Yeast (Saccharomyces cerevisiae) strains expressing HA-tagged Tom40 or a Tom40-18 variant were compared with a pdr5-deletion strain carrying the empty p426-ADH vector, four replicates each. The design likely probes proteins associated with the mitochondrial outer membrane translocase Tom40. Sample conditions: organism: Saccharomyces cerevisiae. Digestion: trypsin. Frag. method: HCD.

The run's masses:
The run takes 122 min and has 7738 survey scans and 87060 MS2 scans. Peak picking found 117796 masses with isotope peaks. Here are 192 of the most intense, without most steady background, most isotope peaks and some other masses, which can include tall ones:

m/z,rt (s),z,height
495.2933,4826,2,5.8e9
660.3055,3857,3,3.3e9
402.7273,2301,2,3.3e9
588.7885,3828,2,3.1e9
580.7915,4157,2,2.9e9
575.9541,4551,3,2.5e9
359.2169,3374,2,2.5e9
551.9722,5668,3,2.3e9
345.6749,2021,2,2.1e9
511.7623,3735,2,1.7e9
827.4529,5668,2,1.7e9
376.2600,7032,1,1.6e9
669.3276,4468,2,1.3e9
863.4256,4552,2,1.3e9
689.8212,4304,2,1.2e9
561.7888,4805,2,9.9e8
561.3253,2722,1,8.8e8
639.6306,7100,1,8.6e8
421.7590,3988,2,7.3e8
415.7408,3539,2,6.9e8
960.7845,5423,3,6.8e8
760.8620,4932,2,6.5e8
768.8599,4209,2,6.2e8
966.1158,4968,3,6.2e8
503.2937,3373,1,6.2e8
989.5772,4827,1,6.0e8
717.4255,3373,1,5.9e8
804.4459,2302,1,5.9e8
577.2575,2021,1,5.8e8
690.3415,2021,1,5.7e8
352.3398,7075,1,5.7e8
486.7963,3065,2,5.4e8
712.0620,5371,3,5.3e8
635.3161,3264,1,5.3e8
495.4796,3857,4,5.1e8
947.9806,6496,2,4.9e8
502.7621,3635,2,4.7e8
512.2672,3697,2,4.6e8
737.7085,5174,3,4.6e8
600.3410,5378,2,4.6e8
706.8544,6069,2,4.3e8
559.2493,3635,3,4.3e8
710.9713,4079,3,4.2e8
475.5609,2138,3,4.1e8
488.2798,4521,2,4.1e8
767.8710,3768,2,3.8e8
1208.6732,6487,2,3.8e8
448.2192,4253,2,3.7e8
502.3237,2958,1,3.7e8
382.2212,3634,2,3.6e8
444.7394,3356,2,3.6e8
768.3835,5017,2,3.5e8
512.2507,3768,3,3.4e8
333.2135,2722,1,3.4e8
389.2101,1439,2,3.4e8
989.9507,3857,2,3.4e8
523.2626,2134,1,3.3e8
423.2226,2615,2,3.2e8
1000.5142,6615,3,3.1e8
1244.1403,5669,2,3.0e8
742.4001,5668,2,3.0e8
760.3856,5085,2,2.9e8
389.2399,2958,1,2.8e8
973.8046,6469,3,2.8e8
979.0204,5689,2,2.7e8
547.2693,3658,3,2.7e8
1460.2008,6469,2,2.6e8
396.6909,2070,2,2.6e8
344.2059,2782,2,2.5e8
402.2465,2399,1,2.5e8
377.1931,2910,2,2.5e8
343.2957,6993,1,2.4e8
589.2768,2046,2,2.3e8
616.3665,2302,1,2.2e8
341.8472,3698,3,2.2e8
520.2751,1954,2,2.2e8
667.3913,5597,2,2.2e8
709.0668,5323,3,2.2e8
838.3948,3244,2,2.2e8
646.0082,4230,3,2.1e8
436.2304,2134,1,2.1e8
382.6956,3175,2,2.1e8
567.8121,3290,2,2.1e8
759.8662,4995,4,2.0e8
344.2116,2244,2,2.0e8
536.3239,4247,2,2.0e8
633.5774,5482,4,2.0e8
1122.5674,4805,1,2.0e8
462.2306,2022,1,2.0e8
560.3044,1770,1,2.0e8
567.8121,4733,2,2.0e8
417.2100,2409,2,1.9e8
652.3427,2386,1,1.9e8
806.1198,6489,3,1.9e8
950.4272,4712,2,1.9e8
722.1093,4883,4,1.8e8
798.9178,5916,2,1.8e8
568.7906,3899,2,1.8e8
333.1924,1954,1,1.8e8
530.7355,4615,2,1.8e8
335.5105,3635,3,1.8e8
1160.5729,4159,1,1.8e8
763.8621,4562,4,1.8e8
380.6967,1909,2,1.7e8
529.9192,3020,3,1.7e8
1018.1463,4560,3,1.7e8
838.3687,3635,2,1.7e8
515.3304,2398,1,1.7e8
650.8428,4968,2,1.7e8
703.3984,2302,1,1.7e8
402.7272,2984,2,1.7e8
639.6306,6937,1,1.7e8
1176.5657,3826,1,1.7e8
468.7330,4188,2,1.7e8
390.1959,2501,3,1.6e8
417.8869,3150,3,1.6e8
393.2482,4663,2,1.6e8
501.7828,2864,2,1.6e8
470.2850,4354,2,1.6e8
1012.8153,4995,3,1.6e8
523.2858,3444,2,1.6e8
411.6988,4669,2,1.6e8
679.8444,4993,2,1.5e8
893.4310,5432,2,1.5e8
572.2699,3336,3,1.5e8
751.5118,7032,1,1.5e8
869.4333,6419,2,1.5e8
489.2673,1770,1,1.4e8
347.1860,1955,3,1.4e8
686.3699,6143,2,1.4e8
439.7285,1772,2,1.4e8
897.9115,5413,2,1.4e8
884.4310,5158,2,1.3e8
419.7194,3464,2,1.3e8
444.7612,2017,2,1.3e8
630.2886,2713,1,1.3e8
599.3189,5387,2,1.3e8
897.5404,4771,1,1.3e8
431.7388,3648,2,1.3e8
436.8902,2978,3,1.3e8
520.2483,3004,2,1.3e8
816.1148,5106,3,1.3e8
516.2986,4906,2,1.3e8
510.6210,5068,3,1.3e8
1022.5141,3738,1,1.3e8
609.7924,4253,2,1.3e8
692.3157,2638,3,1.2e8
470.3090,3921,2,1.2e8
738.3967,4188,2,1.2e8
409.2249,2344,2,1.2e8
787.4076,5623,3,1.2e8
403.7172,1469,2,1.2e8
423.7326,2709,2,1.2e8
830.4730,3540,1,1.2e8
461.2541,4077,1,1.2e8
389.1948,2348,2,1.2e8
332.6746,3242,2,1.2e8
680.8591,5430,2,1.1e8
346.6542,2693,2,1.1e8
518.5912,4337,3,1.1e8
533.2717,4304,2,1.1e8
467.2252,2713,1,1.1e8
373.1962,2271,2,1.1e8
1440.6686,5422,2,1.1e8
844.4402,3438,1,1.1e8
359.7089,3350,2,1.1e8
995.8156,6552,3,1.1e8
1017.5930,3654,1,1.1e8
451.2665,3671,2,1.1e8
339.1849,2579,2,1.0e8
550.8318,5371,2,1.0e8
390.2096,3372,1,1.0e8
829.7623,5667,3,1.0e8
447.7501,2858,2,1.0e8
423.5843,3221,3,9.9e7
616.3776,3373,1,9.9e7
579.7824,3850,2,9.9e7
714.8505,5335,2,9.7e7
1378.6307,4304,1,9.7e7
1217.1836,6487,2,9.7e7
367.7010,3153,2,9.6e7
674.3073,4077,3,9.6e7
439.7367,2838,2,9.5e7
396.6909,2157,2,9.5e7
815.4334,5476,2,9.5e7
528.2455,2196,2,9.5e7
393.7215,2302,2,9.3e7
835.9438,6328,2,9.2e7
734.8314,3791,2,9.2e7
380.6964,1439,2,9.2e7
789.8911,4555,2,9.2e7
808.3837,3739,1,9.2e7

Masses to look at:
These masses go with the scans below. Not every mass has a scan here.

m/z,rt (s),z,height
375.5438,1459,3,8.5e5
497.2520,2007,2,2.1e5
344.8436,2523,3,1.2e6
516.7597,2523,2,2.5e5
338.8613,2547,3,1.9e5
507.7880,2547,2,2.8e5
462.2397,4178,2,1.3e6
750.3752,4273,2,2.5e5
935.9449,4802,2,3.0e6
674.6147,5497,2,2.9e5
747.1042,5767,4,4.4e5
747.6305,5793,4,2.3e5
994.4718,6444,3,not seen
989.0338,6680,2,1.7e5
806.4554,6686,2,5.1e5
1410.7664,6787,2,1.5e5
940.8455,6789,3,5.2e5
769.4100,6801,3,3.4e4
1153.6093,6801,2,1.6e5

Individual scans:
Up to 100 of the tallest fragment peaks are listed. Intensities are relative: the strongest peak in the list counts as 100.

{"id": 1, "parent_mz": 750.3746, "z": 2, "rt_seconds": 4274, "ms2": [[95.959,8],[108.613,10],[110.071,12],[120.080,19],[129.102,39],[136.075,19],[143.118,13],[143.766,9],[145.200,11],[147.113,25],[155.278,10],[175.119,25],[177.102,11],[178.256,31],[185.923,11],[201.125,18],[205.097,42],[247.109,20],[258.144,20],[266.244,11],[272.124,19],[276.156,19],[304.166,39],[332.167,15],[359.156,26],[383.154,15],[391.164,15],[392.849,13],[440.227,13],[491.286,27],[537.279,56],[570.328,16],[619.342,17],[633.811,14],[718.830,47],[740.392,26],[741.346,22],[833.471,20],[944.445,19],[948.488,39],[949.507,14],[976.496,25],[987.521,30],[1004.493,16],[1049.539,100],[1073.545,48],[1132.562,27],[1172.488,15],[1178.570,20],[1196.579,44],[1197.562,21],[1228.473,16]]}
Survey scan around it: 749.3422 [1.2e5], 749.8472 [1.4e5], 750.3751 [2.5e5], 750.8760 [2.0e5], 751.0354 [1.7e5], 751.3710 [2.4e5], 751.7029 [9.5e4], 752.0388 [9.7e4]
Explained peaks: 147.113: y1 +K, 491.286: y5, 619.342: y6 +Q, 833.471: y8 +TL, 948.488: y9 +D, 1049.539: y10 +T, 1196.579: y11 +M(ox), 205.097: b2 +GF, 304.166: b3 +V, 129.102: y1-H2O, 1178.570: y11-H2O, 177.102: a2, 120.080: immonium F
Sequence: GFVM(ox)TDTLQGSTVK 0.99

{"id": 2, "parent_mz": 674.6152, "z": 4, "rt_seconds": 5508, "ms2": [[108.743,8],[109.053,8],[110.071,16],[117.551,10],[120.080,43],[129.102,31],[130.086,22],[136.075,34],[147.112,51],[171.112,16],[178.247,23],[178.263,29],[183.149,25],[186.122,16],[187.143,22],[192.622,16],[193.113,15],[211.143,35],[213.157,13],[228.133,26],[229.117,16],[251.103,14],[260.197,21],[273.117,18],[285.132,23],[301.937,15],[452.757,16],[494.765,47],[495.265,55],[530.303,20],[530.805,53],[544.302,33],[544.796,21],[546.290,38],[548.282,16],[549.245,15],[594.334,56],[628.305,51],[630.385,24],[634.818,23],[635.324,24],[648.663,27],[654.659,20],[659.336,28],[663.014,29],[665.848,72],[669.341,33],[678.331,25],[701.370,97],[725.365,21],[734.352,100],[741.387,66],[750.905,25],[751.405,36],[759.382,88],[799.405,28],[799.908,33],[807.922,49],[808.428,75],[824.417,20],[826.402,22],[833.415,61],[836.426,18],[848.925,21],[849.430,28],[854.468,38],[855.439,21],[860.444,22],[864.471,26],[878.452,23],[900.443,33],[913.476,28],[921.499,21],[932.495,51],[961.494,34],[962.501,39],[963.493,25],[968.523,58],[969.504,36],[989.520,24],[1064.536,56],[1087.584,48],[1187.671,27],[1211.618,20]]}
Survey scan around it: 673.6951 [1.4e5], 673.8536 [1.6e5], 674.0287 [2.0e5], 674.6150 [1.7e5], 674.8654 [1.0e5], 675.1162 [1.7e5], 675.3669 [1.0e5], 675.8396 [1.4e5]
Explained peaks: 147.112: y1 +K, 260.197: y2 +I, 187.143: y3++ +L, 665.848: y12++, 701.370: y13++ +A, 750.905: y14++ +V, 807.922: y15++ +N, 864.471: y16++ +L, 921.499: y17++ +N, 192.622: b3++ +IRN, 628.305: b5 +ED, 741.387: b6 +L, 854.468: b7 +L, 968.523: b8 +N, 129.102: y1-H2O, 130.086: y1-NH3, 799.405: y15-NH3++, 969.504: y18-NH3++, 495.265: b4-H2O, 273.117: int(GQS), 751.405: y14++ M+1, 799.908: y15-NH3++ M+1, 808.428: y15++ M+1
Sequence: IRNEDLLNLNVALDDRN(deam)GQSALIK 0.80

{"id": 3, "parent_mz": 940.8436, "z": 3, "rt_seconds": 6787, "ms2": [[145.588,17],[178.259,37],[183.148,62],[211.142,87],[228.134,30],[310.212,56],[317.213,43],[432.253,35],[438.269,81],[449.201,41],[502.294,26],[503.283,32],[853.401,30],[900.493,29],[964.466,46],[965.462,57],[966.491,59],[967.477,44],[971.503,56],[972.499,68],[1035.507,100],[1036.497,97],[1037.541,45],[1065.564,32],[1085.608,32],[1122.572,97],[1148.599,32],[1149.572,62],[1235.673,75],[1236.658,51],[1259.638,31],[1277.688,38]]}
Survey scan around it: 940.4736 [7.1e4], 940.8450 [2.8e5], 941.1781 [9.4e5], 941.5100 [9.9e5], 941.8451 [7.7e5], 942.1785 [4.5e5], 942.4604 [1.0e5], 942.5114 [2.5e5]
Explained peaks: 317.213: y3 +GIK, 502.294: y5 +AN, 964.466: y9, 1035.507: y10 +A, 1148.599: y11 +L, 449.201: b4, 853.401: b8, 966.491: b9 +I, 1065.564: b10 +V, 1122.572: b11 +G, 1235.673: b12 +I, 971.503: y10-CH4SO, 1259.638: y12-NH3, 310.212: int(PIV), 438.269: int(PIVQ), 972.499: y10-CH4SO M+1
Sequence: YGIDTVFGIVGIPIVQLADTM(ox)VANGIK 0.90

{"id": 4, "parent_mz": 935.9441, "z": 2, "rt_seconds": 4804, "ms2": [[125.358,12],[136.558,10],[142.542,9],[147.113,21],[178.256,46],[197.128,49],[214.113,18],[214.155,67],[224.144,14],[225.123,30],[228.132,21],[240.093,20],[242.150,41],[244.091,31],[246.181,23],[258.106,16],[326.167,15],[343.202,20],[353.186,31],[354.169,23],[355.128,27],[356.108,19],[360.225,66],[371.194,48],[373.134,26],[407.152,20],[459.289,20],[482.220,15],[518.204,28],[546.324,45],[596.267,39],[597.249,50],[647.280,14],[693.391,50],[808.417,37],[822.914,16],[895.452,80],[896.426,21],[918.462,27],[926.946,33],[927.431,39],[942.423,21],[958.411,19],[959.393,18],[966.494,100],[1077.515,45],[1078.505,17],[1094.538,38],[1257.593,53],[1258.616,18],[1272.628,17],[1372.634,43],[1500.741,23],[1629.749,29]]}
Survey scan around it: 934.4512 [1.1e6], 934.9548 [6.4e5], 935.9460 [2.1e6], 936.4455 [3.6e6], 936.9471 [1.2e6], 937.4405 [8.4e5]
Explained peaks: 147.113: y1 +K, 246.181: y2 +V, 360.225: y3 +N, 459.289: y4 +V, 546.324: y5 +S, 693.391: y6 +F, 808.417: y7 +D, 895.452: y8 +S, 966.494: y9 +A, 1094.538: y10 +Q, 1257.593: y11 +Y, 1372.634: y12 +D, 1629.749: y14 +EQ, 242.150: b2 +QL, 371.194: b3 +E, 1077.515: y10-NH3, 224.144: b2-H2O, 225.123: b2-NH3, 353.186: b3-H2O, 354.169: b3-NH3, 482.220: b4-NH3, 596.267: b5-H2O, 597.249: b5-NH3, 958.411: b8-H2O, 959.393: b8-NH3, 214.155: a2, 343.202: a3, 926.946: p-H2O++, 927.431: p-NH3++, 244.091: int(QD), 258.106: int(EQ), 373.134: int(EQD)
Sequence: QLEQDYQASDFSVNVK 0.99

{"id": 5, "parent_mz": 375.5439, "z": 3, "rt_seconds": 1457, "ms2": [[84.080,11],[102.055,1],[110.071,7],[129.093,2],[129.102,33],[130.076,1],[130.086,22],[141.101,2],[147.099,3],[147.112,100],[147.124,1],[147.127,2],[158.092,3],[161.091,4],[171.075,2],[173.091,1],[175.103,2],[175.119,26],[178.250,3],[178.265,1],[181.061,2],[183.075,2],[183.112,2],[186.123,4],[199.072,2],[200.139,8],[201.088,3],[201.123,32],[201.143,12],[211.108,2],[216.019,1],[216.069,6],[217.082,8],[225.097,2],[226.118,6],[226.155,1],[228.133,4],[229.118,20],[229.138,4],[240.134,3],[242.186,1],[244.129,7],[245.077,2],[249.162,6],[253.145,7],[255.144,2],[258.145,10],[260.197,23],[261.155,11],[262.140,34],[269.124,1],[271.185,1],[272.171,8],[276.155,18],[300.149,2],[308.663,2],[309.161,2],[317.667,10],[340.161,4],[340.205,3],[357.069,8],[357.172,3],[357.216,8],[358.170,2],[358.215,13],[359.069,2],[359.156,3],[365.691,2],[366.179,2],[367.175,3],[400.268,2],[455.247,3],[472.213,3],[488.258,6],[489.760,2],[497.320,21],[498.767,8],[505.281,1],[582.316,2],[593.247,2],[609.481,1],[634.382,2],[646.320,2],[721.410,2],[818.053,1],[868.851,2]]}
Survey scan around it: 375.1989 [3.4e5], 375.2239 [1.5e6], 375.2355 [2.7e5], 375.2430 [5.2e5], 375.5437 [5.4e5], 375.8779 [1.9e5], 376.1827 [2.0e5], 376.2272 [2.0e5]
Explained peaks: no ion series assigned
Sequence: no reliable match

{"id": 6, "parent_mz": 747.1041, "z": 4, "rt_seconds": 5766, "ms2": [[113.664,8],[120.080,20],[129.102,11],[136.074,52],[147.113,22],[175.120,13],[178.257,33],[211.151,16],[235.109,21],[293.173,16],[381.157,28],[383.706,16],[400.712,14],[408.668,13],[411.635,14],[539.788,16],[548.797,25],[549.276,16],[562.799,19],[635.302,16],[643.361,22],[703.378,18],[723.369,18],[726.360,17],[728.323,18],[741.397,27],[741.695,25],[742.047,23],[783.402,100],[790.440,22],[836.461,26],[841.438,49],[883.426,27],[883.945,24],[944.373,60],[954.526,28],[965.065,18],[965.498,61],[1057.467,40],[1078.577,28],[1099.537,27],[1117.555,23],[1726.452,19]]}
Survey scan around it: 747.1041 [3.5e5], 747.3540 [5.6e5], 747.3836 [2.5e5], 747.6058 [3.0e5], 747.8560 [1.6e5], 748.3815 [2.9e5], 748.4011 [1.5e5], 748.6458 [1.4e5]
Explained peaks: 147.113: y1 +K, 723.369: y6, 836.461: y7 +I, 965.498: y8 +E, 1078.577: y9 +L, 539.788: y9++, 783.402: y13++, 883.426: y15++ +AE, 381.157: b4, 944.373: b9, 1057.467: b10 +I, 129.102: y1-H2O, 726.360: y12-NH3++, 235.109: int(YA), 120.080: immonium F, 136.074: immonium Y
Sequence: GHGEPSYSEIYAEPENFLEIEVHNPK 0.90

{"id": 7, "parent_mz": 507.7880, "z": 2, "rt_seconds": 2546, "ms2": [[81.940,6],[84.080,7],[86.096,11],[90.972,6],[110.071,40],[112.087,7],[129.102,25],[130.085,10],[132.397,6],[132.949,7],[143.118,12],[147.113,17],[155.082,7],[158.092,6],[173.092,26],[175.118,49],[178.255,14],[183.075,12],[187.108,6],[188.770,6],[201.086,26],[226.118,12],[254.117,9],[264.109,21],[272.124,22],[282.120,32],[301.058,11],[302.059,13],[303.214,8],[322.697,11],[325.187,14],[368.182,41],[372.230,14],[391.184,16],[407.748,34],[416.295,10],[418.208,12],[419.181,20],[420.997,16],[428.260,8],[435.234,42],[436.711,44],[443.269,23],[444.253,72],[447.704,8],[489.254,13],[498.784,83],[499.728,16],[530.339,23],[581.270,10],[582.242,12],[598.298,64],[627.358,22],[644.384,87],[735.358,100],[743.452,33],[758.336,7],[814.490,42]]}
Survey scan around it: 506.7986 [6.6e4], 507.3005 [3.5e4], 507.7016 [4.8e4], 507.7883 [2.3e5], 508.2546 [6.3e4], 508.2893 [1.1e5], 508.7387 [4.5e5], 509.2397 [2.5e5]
Explained peaks: 175.118: y1 +R, 303.214: y2 +K, 416.295: y3 +L, 530.339: y4 +N, 644.384: y5 +N, 322.697: y5++, 743.452: y6 +V, 372.230: y6++, 814.490: y7 +A, 407.748: y7++, 443.269: y8++ +A, 201.086: b2 +EA, 272.124: b3 +A, 158.092: y1-NH3, 627.358: y5-NH3, 183.075: b2-H2O, 254.117: b3-H2O, 581.270: b6-H2O, 173.092: a2, 498.784: p-H2O++, 84.080: immonium K-NH3, 86.096: immonium L/I, 112.087: immonium R-NH3
Sequence: EAAVNNLKR 0.99

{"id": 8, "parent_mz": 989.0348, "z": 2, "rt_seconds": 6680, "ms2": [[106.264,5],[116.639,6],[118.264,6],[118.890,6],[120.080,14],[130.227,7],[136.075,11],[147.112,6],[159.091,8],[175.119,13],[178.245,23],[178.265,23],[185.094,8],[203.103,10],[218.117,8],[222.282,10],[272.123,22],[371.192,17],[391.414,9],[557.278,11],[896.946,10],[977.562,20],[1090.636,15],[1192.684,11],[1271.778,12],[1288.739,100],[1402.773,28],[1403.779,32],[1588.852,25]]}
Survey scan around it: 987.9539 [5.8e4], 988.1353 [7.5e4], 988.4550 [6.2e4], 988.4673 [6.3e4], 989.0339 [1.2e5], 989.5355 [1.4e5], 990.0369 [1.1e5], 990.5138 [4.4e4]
Explained peaks: 175.119: y1 +R, 977.562: y7, 1090.636: y8 +L, 1288.739: y10 +PT, 1402.773: y11 +N, 1588.852: y12 +W, 203.103: b2 +TT, 185.094: b2-H2O, 272.123: b3-H2O, 371.192: b4-H2O, 557.278: b5-H2O, 136.075: immonium Y, 159.091: immonium W, 1403.779: y11 M+1
Sequence: TTSVWNPTLWYNLLLR 0.90

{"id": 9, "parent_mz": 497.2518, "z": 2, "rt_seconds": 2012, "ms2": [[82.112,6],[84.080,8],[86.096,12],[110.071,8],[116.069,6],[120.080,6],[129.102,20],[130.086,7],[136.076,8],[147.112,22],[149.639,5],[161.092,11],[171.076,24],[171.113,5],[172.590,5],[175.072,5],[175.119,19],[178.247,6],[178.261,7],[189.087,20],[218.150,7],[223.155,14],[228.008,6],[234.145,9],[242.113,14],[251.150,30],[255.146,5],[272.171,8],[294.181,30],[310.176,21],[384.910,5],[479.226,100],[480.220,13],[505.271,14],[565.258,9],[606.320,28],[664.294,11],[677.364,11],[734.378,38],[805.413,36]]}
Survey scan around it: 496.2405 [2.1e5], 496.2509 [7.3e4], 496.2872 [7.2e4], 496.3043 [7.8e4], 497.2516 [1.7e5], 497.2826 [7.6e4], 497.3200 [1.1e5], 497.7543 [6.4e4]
Explained peaks: 175.119: y1 +R, 505.271: y5, 606.320: y6 +T, 734.378: y8 +GA, 805.413: y9 +A, 189.087: b2 +ST, 171.076: b2-H2O, 242.113: b3-H2O, 161.092: a2
Sequence: STAGATTATGR 0.99

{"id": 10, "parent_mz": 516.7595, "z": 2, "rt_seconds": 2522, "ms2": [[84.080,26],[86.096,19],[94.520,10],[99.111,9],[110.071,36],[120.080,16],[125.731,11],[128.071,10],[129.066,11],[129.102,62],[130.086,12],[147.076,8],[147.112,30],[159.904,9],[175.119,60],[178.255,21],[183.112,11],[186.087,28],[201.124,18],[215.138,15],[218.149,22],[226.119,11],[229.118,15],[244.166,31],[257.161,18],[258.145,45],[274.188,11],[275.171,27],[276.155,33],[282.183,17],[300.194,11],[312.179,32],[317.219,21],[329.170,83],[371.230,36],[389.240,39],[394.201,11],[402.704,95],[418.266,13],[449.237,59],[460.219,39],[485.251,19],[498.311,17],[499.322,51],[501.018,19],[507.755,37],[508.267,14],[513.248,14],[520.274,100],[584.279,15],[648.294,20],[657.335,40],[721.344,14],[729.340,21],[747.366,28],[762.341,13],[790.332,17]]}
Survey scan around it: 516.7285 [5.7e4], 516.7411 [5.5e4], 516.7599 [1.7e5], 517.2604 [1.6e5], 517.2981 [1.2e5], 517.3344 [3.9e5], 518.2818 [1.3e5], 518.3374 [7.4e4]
Explained peaks: 175.119: y1 +R, 312.179: y2 +H, 449.237: y3 +H, 520.274: y4 +A, 657.335: y5 +H, 329.170: y5++, 402.704: y6++ +F, 460.219: y7++ +D, 229.118: b2 +LD, 513.248: b4 +FH, 584.279: b5 +A, 721.344: b6 +H, 201.124: a2, 485.251: a4, 507.755: p-H2O++, 86.096: immonium L/I, 110.071: immonium H, 120.080: immonium F
Sequence: LDFHAHHR 0.99

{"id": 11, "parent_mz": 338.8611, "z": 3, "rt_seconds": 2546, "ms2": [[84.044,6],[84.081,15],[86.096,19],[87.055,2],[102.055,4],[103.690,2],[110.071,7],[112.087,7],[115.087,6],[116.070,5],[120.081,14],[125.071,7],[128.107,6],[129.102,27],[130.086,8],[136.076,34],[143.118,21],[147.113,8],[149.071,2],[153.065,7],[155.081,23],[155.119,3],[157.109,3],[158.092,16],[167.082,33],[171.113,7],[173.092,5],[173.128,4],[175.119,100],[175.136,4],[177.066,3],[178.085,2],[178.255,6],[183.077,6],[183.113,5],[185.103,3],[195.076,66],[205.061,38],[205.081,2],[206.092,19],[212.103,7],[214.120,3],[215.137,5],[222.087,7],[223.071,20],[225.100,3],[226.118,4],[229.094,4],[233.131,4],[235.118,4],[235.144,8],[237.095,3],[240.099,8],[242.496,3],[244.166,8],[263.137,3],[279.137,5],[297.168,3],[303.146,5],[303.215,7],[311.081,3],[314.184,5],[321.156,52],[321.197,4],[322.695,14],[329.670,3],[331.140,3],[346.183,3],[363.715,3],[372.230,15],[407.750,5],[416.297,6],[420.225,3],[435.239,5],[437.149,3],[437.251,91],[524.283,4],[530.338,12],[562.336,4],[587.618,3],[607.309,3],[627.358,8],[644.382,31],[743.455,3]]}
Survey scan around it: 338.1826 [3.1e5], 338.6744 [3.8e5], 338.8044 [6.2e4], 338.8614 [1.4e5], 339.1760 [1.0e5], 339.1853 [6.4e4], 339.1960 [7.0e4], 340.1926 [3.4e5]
The same neutral mass as scan 7, at another charge and at about the same time. Recurring here: that scan's y2, y3, y4, y5, y5++, y6, y6++ and y7++.
Explained peaks: 175.119: y1 +R, 303.215: y2 +K, 416.297: y3 +L, 530.338: y4 +N, 644.382: y5 +N, 322.695: y5++, 743.455: y6 +V, 372.230: y6++, 407.750: y7++ +A, 157.109: y1-H2O, 158.092: y1-NH3, 627.358: y5-NH3, 314.184: y5-NH3++, 363.715: y6-NH3++, 183.077: b2-H2O, 102.055: a1, 173.092: a2, 84.044: immonium E-H2O, 84.081: immonium K-NH3, 86.096: immonium L/I, 87.055: immonium N, 112.087: immonium R-NH3
Sequence: EAAVNNLKR 0.99

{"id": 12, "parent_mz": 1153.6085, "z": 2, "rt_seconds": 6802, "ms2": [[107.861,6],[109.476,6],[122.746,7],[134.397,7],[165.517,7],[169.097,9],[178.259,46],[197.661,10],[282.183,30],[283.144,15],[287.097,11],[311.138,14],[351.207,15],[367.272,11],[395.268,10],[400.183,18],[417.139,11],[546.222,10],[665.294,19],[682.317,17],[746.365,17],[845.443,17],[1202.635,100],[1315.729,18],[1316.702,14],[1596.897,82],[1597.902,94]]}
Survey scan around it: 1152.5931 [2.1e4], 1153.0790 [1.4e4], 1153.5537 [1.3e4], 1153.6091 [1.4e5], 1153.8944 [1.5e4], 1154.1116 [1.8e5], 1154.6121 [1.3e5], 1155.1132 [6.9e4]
Explained peaks: 746.365: y6, 845.443: y7 +V, 1202.635: y10 +PFL, 1315.729: y11 +I, 1596.897: y14 +PAL, 311.138: b2 +YF, 283.144: a2, 169.097: int(PA), 282.183: int(LPA), 287.097: int(NDG), 400.183: int(NDGL), 1597.902: y14 M+1
Sequence: YFNDGLPALIPFLVEQLNDK 0.90

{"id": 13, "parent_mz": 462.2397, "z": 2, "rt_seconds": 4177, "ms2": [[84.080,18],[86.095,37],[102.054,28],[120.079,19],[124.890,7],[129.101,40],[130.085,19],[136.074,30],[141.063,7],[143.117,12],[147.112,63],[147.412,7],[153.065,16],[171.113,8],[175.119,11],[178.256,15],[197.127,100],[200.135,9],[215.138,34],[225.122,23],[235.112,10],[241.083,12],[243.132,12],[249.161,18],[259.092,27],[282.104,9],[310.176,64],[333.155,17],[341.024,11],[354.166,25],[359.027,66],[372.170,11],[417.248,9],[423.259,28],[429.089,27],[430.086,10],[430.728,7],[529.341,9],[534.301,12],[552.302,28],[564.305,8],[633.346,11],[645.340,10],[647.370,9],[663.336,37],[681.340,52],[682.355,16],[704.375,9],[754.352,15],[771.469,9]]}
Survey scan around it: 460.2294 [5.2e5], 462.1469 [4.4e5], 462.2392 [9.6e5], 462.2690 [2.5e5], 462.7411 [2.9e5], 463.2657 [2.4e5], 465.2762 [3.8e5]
Explained peaks: 147.112: y1 +K, 310.176: y2 +Y, 423.259: y3 +L, 552.302: y4 +E, 681.340: y5 +E, 243.132: b2 +EL, 372.170: b3 +E, 129.101: y1-H2O, 130.085: y1-NH3, 534.301: y4-H2O, 663.336: y5-H2O, 225.122: b2-H2O, 354.166: b3-H2O, 102.054: a1, 215.138: a2, 259.092: int(EE), 84.080: immonium K-NH3, 86.095: immonium L/I, 136.074: immonium Y
Sequence: ELEELYK 0.80

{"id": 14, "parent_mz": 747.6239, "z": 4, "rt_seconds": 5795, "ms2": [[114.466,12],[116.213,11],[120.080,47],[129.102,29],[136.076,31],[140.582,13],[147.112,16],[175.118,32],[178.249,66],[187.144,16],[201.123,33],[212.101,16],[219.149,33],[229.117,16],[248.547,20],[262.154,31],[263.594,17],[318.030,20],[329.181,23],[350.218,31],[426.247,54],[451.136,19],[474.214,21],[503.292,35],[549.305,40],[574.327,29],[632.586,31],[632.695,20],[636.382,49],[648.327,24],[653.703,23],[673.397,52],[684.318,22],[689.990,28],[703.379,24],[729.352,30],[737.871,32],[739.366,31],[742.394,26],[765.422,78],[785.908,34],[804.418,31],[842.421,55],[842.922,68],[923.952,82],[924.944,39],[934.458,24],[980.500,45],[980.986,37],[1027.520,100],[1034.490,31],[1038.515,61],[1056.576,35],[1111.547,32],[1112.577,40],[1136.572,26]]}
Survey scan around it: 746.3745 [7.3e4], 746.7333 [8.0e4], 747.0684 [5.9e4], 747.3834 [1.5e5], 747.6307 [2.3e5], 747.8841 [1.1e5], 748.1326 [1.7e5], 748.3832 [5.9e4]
Explained peaks: 175.118: y1 +R, 503.292: y5, 574.327: y6 +A, 673.397: y7 +V, 1056.576: y10 +HFV, 842.421: y15++, 923.952: y16++ +Y, 980.500: y17++ +I, 1111.547: y19++ +FD, 426.247: b4, 262.154: b5++ +P, 636.382: b6 +L, 765.422: b7 +E, 1027.520: b9 +FD, 1034.490: b17++, 689.990: b17+++, 201.123: int(SL), 229.117: int(DI), 329.181: int(GASL), 120.080: immonium F, 136.076: immonium Y, 842.922: y15++ M+1
Sequence: RAPTPLEFDIYNNDHFHFVVAGASLR selected as M+1 0.50; alternatively RAPTPLEFDIYNN(deam)DHFHFVVAGASLR 0.10; alternatively RAPTPLEFDIYN(deam)NDHFHFVVAGASLR 0.10

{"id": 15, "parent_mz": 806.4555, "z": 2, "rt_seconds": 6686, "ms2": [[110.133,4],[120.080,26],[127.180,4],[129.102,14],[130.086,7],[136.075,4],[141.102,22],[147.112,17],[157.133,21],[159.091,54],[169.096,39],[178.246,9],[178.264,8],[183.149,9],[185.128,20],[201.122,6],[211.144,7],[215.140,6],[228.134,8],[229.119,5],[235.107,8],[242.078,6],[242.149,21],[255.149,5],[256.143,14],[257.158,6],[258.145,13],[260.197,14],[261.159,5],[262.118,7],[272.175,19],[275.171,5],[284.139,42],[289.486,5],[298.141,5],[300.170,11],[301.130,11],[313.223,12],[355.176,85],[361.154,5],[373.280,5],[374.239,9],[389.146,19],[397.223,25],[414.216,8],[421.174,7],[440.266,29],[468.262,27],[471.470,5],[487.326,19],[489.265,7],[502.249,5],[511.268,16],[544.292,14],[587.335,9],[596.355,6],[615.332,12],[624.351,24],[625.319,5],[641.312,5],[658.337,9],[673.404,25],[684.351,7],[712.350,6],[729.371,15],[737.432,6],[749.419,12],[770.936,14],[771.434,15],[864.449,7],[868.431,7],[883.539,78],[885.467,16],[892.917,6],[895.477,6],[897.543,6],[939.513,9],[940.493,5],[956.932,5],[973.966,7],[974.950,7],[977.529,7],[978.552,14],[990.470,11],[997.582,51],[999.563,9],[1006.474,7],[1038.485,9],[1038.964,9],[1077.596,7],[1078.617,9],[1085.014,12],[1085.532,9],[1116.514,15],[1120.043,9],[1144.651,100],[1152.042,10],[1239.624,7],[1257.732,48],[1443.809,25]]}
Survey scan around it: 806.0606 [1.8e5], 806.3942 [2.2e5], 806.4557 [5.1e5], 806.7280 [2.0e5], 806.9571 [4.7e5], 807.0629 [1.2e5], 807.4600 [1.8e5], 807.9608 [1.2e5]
Explained peaks: 147.112: y1 +K, 260.197: y2 +I, 373.280: y3 +I, 487.326: y4 +N, 673.404: y5 +W, 883.539: y7 +PI, 997.582: y8 +N, 1144.651: y9 +F, 1257.732: y10 +I, 1443.809: y11 +W, 770.936: y12++ +P, 169.096: b2 +AP, 355.176: b3 +W, 468.262: b4 +I, 615.332: b5 +F, 729.371: b6 +N, 939.513: b8 +PI, 1239.624: b10 +WN, 129.102: y1-H2O, 130.086: y1-NH3, 712.350: b6-NH3, 141.102: a2, 440.266: a4, 587.335: a5, 183.149: int(PI-CO), 211.144: int(PI), 228.134: int(NI), 256.143: int(PW-CO), 261.159: int(IF), 262.118: int(FN), 272.175: int(WI-CO), 284.139: int(PW), 300.170: int(WI), 301.130: int(WN), 397.223: int(PWI), 414.216: int(IWN), 511.268: int(NPIW), 544.292: int(PWIF), 624.351: int(PIWNI), 658.337: int(PWIFN), 737.432: int(PIWNII), 120.080: immonium F, 159.091: immonium W, 771.434: y12++ M+1
Sequence: APWIFNPIWNIIK 0.99

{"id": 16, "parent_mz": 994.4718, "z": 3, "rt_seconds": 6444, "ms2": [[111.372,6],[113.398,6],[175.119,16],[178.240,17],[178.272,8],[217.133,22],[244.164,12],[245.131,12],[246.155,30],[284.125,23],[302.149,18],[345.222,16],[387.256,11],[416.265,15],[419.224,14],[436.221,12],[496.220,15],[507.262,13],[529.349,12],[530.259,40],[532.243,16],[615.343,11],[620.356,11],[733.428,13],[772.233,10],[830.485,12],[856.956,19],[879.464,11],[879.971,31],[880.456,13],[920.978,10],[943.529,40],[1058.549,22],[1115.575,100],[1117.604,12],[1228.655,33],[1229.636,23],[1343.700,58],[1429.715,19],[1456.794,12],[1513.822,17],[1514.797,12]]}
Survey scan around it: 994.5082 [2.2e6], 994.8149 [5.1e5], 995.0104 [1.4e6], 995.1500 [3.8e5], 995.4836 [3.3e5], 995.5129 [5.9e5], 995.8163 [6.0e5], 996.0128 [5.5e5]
Explained peaks: no ion series assigned
Sequence: unidentified

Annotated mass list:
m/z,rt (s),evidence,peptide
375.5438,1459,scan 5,unknown
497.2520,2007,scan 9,STAGATTATGR
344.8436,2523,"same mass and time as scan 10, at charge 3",LDFHAHHR
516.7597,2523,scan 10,LDFHAHHR
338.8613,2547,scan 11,EAAVNNLKR
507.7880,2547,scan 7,EAAVNNLKR
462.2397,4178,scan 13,ELEELYK (uncertain)
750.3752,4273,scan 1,GFVM(ox)TDTLQGSTVK
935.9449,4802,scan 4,QLEQDYQASDFSVNVK
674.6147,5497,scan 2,IRNEDLLNLNVALDDRN(deam)GQSALIK (uncertain)
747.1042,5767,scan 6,GHGEPSYSEIYAEPENFLEIEVHNPK
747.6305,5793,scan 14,RAPTPLEFDIYNNDHFHFVVAGASLR selected as M+1 (uncertain)
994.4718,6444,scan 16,unknown
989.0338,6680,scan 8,TTSVWNPTLWYNLLLR
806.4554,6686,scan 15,APWIFNPIWNIIK
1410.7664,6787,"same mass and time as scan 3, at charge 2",YGIDTVFGIVGIPIVQLADTM(ox)VANGIK
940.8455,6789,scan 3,YGIDTVFGIVGIPIVQLADTM(ox)VANGIK
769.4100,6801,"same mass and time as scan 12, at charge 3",YFNDGLPALIPFLVEQLNDK
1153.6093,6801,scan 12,YFNDGLPALIPFLVEQLNDK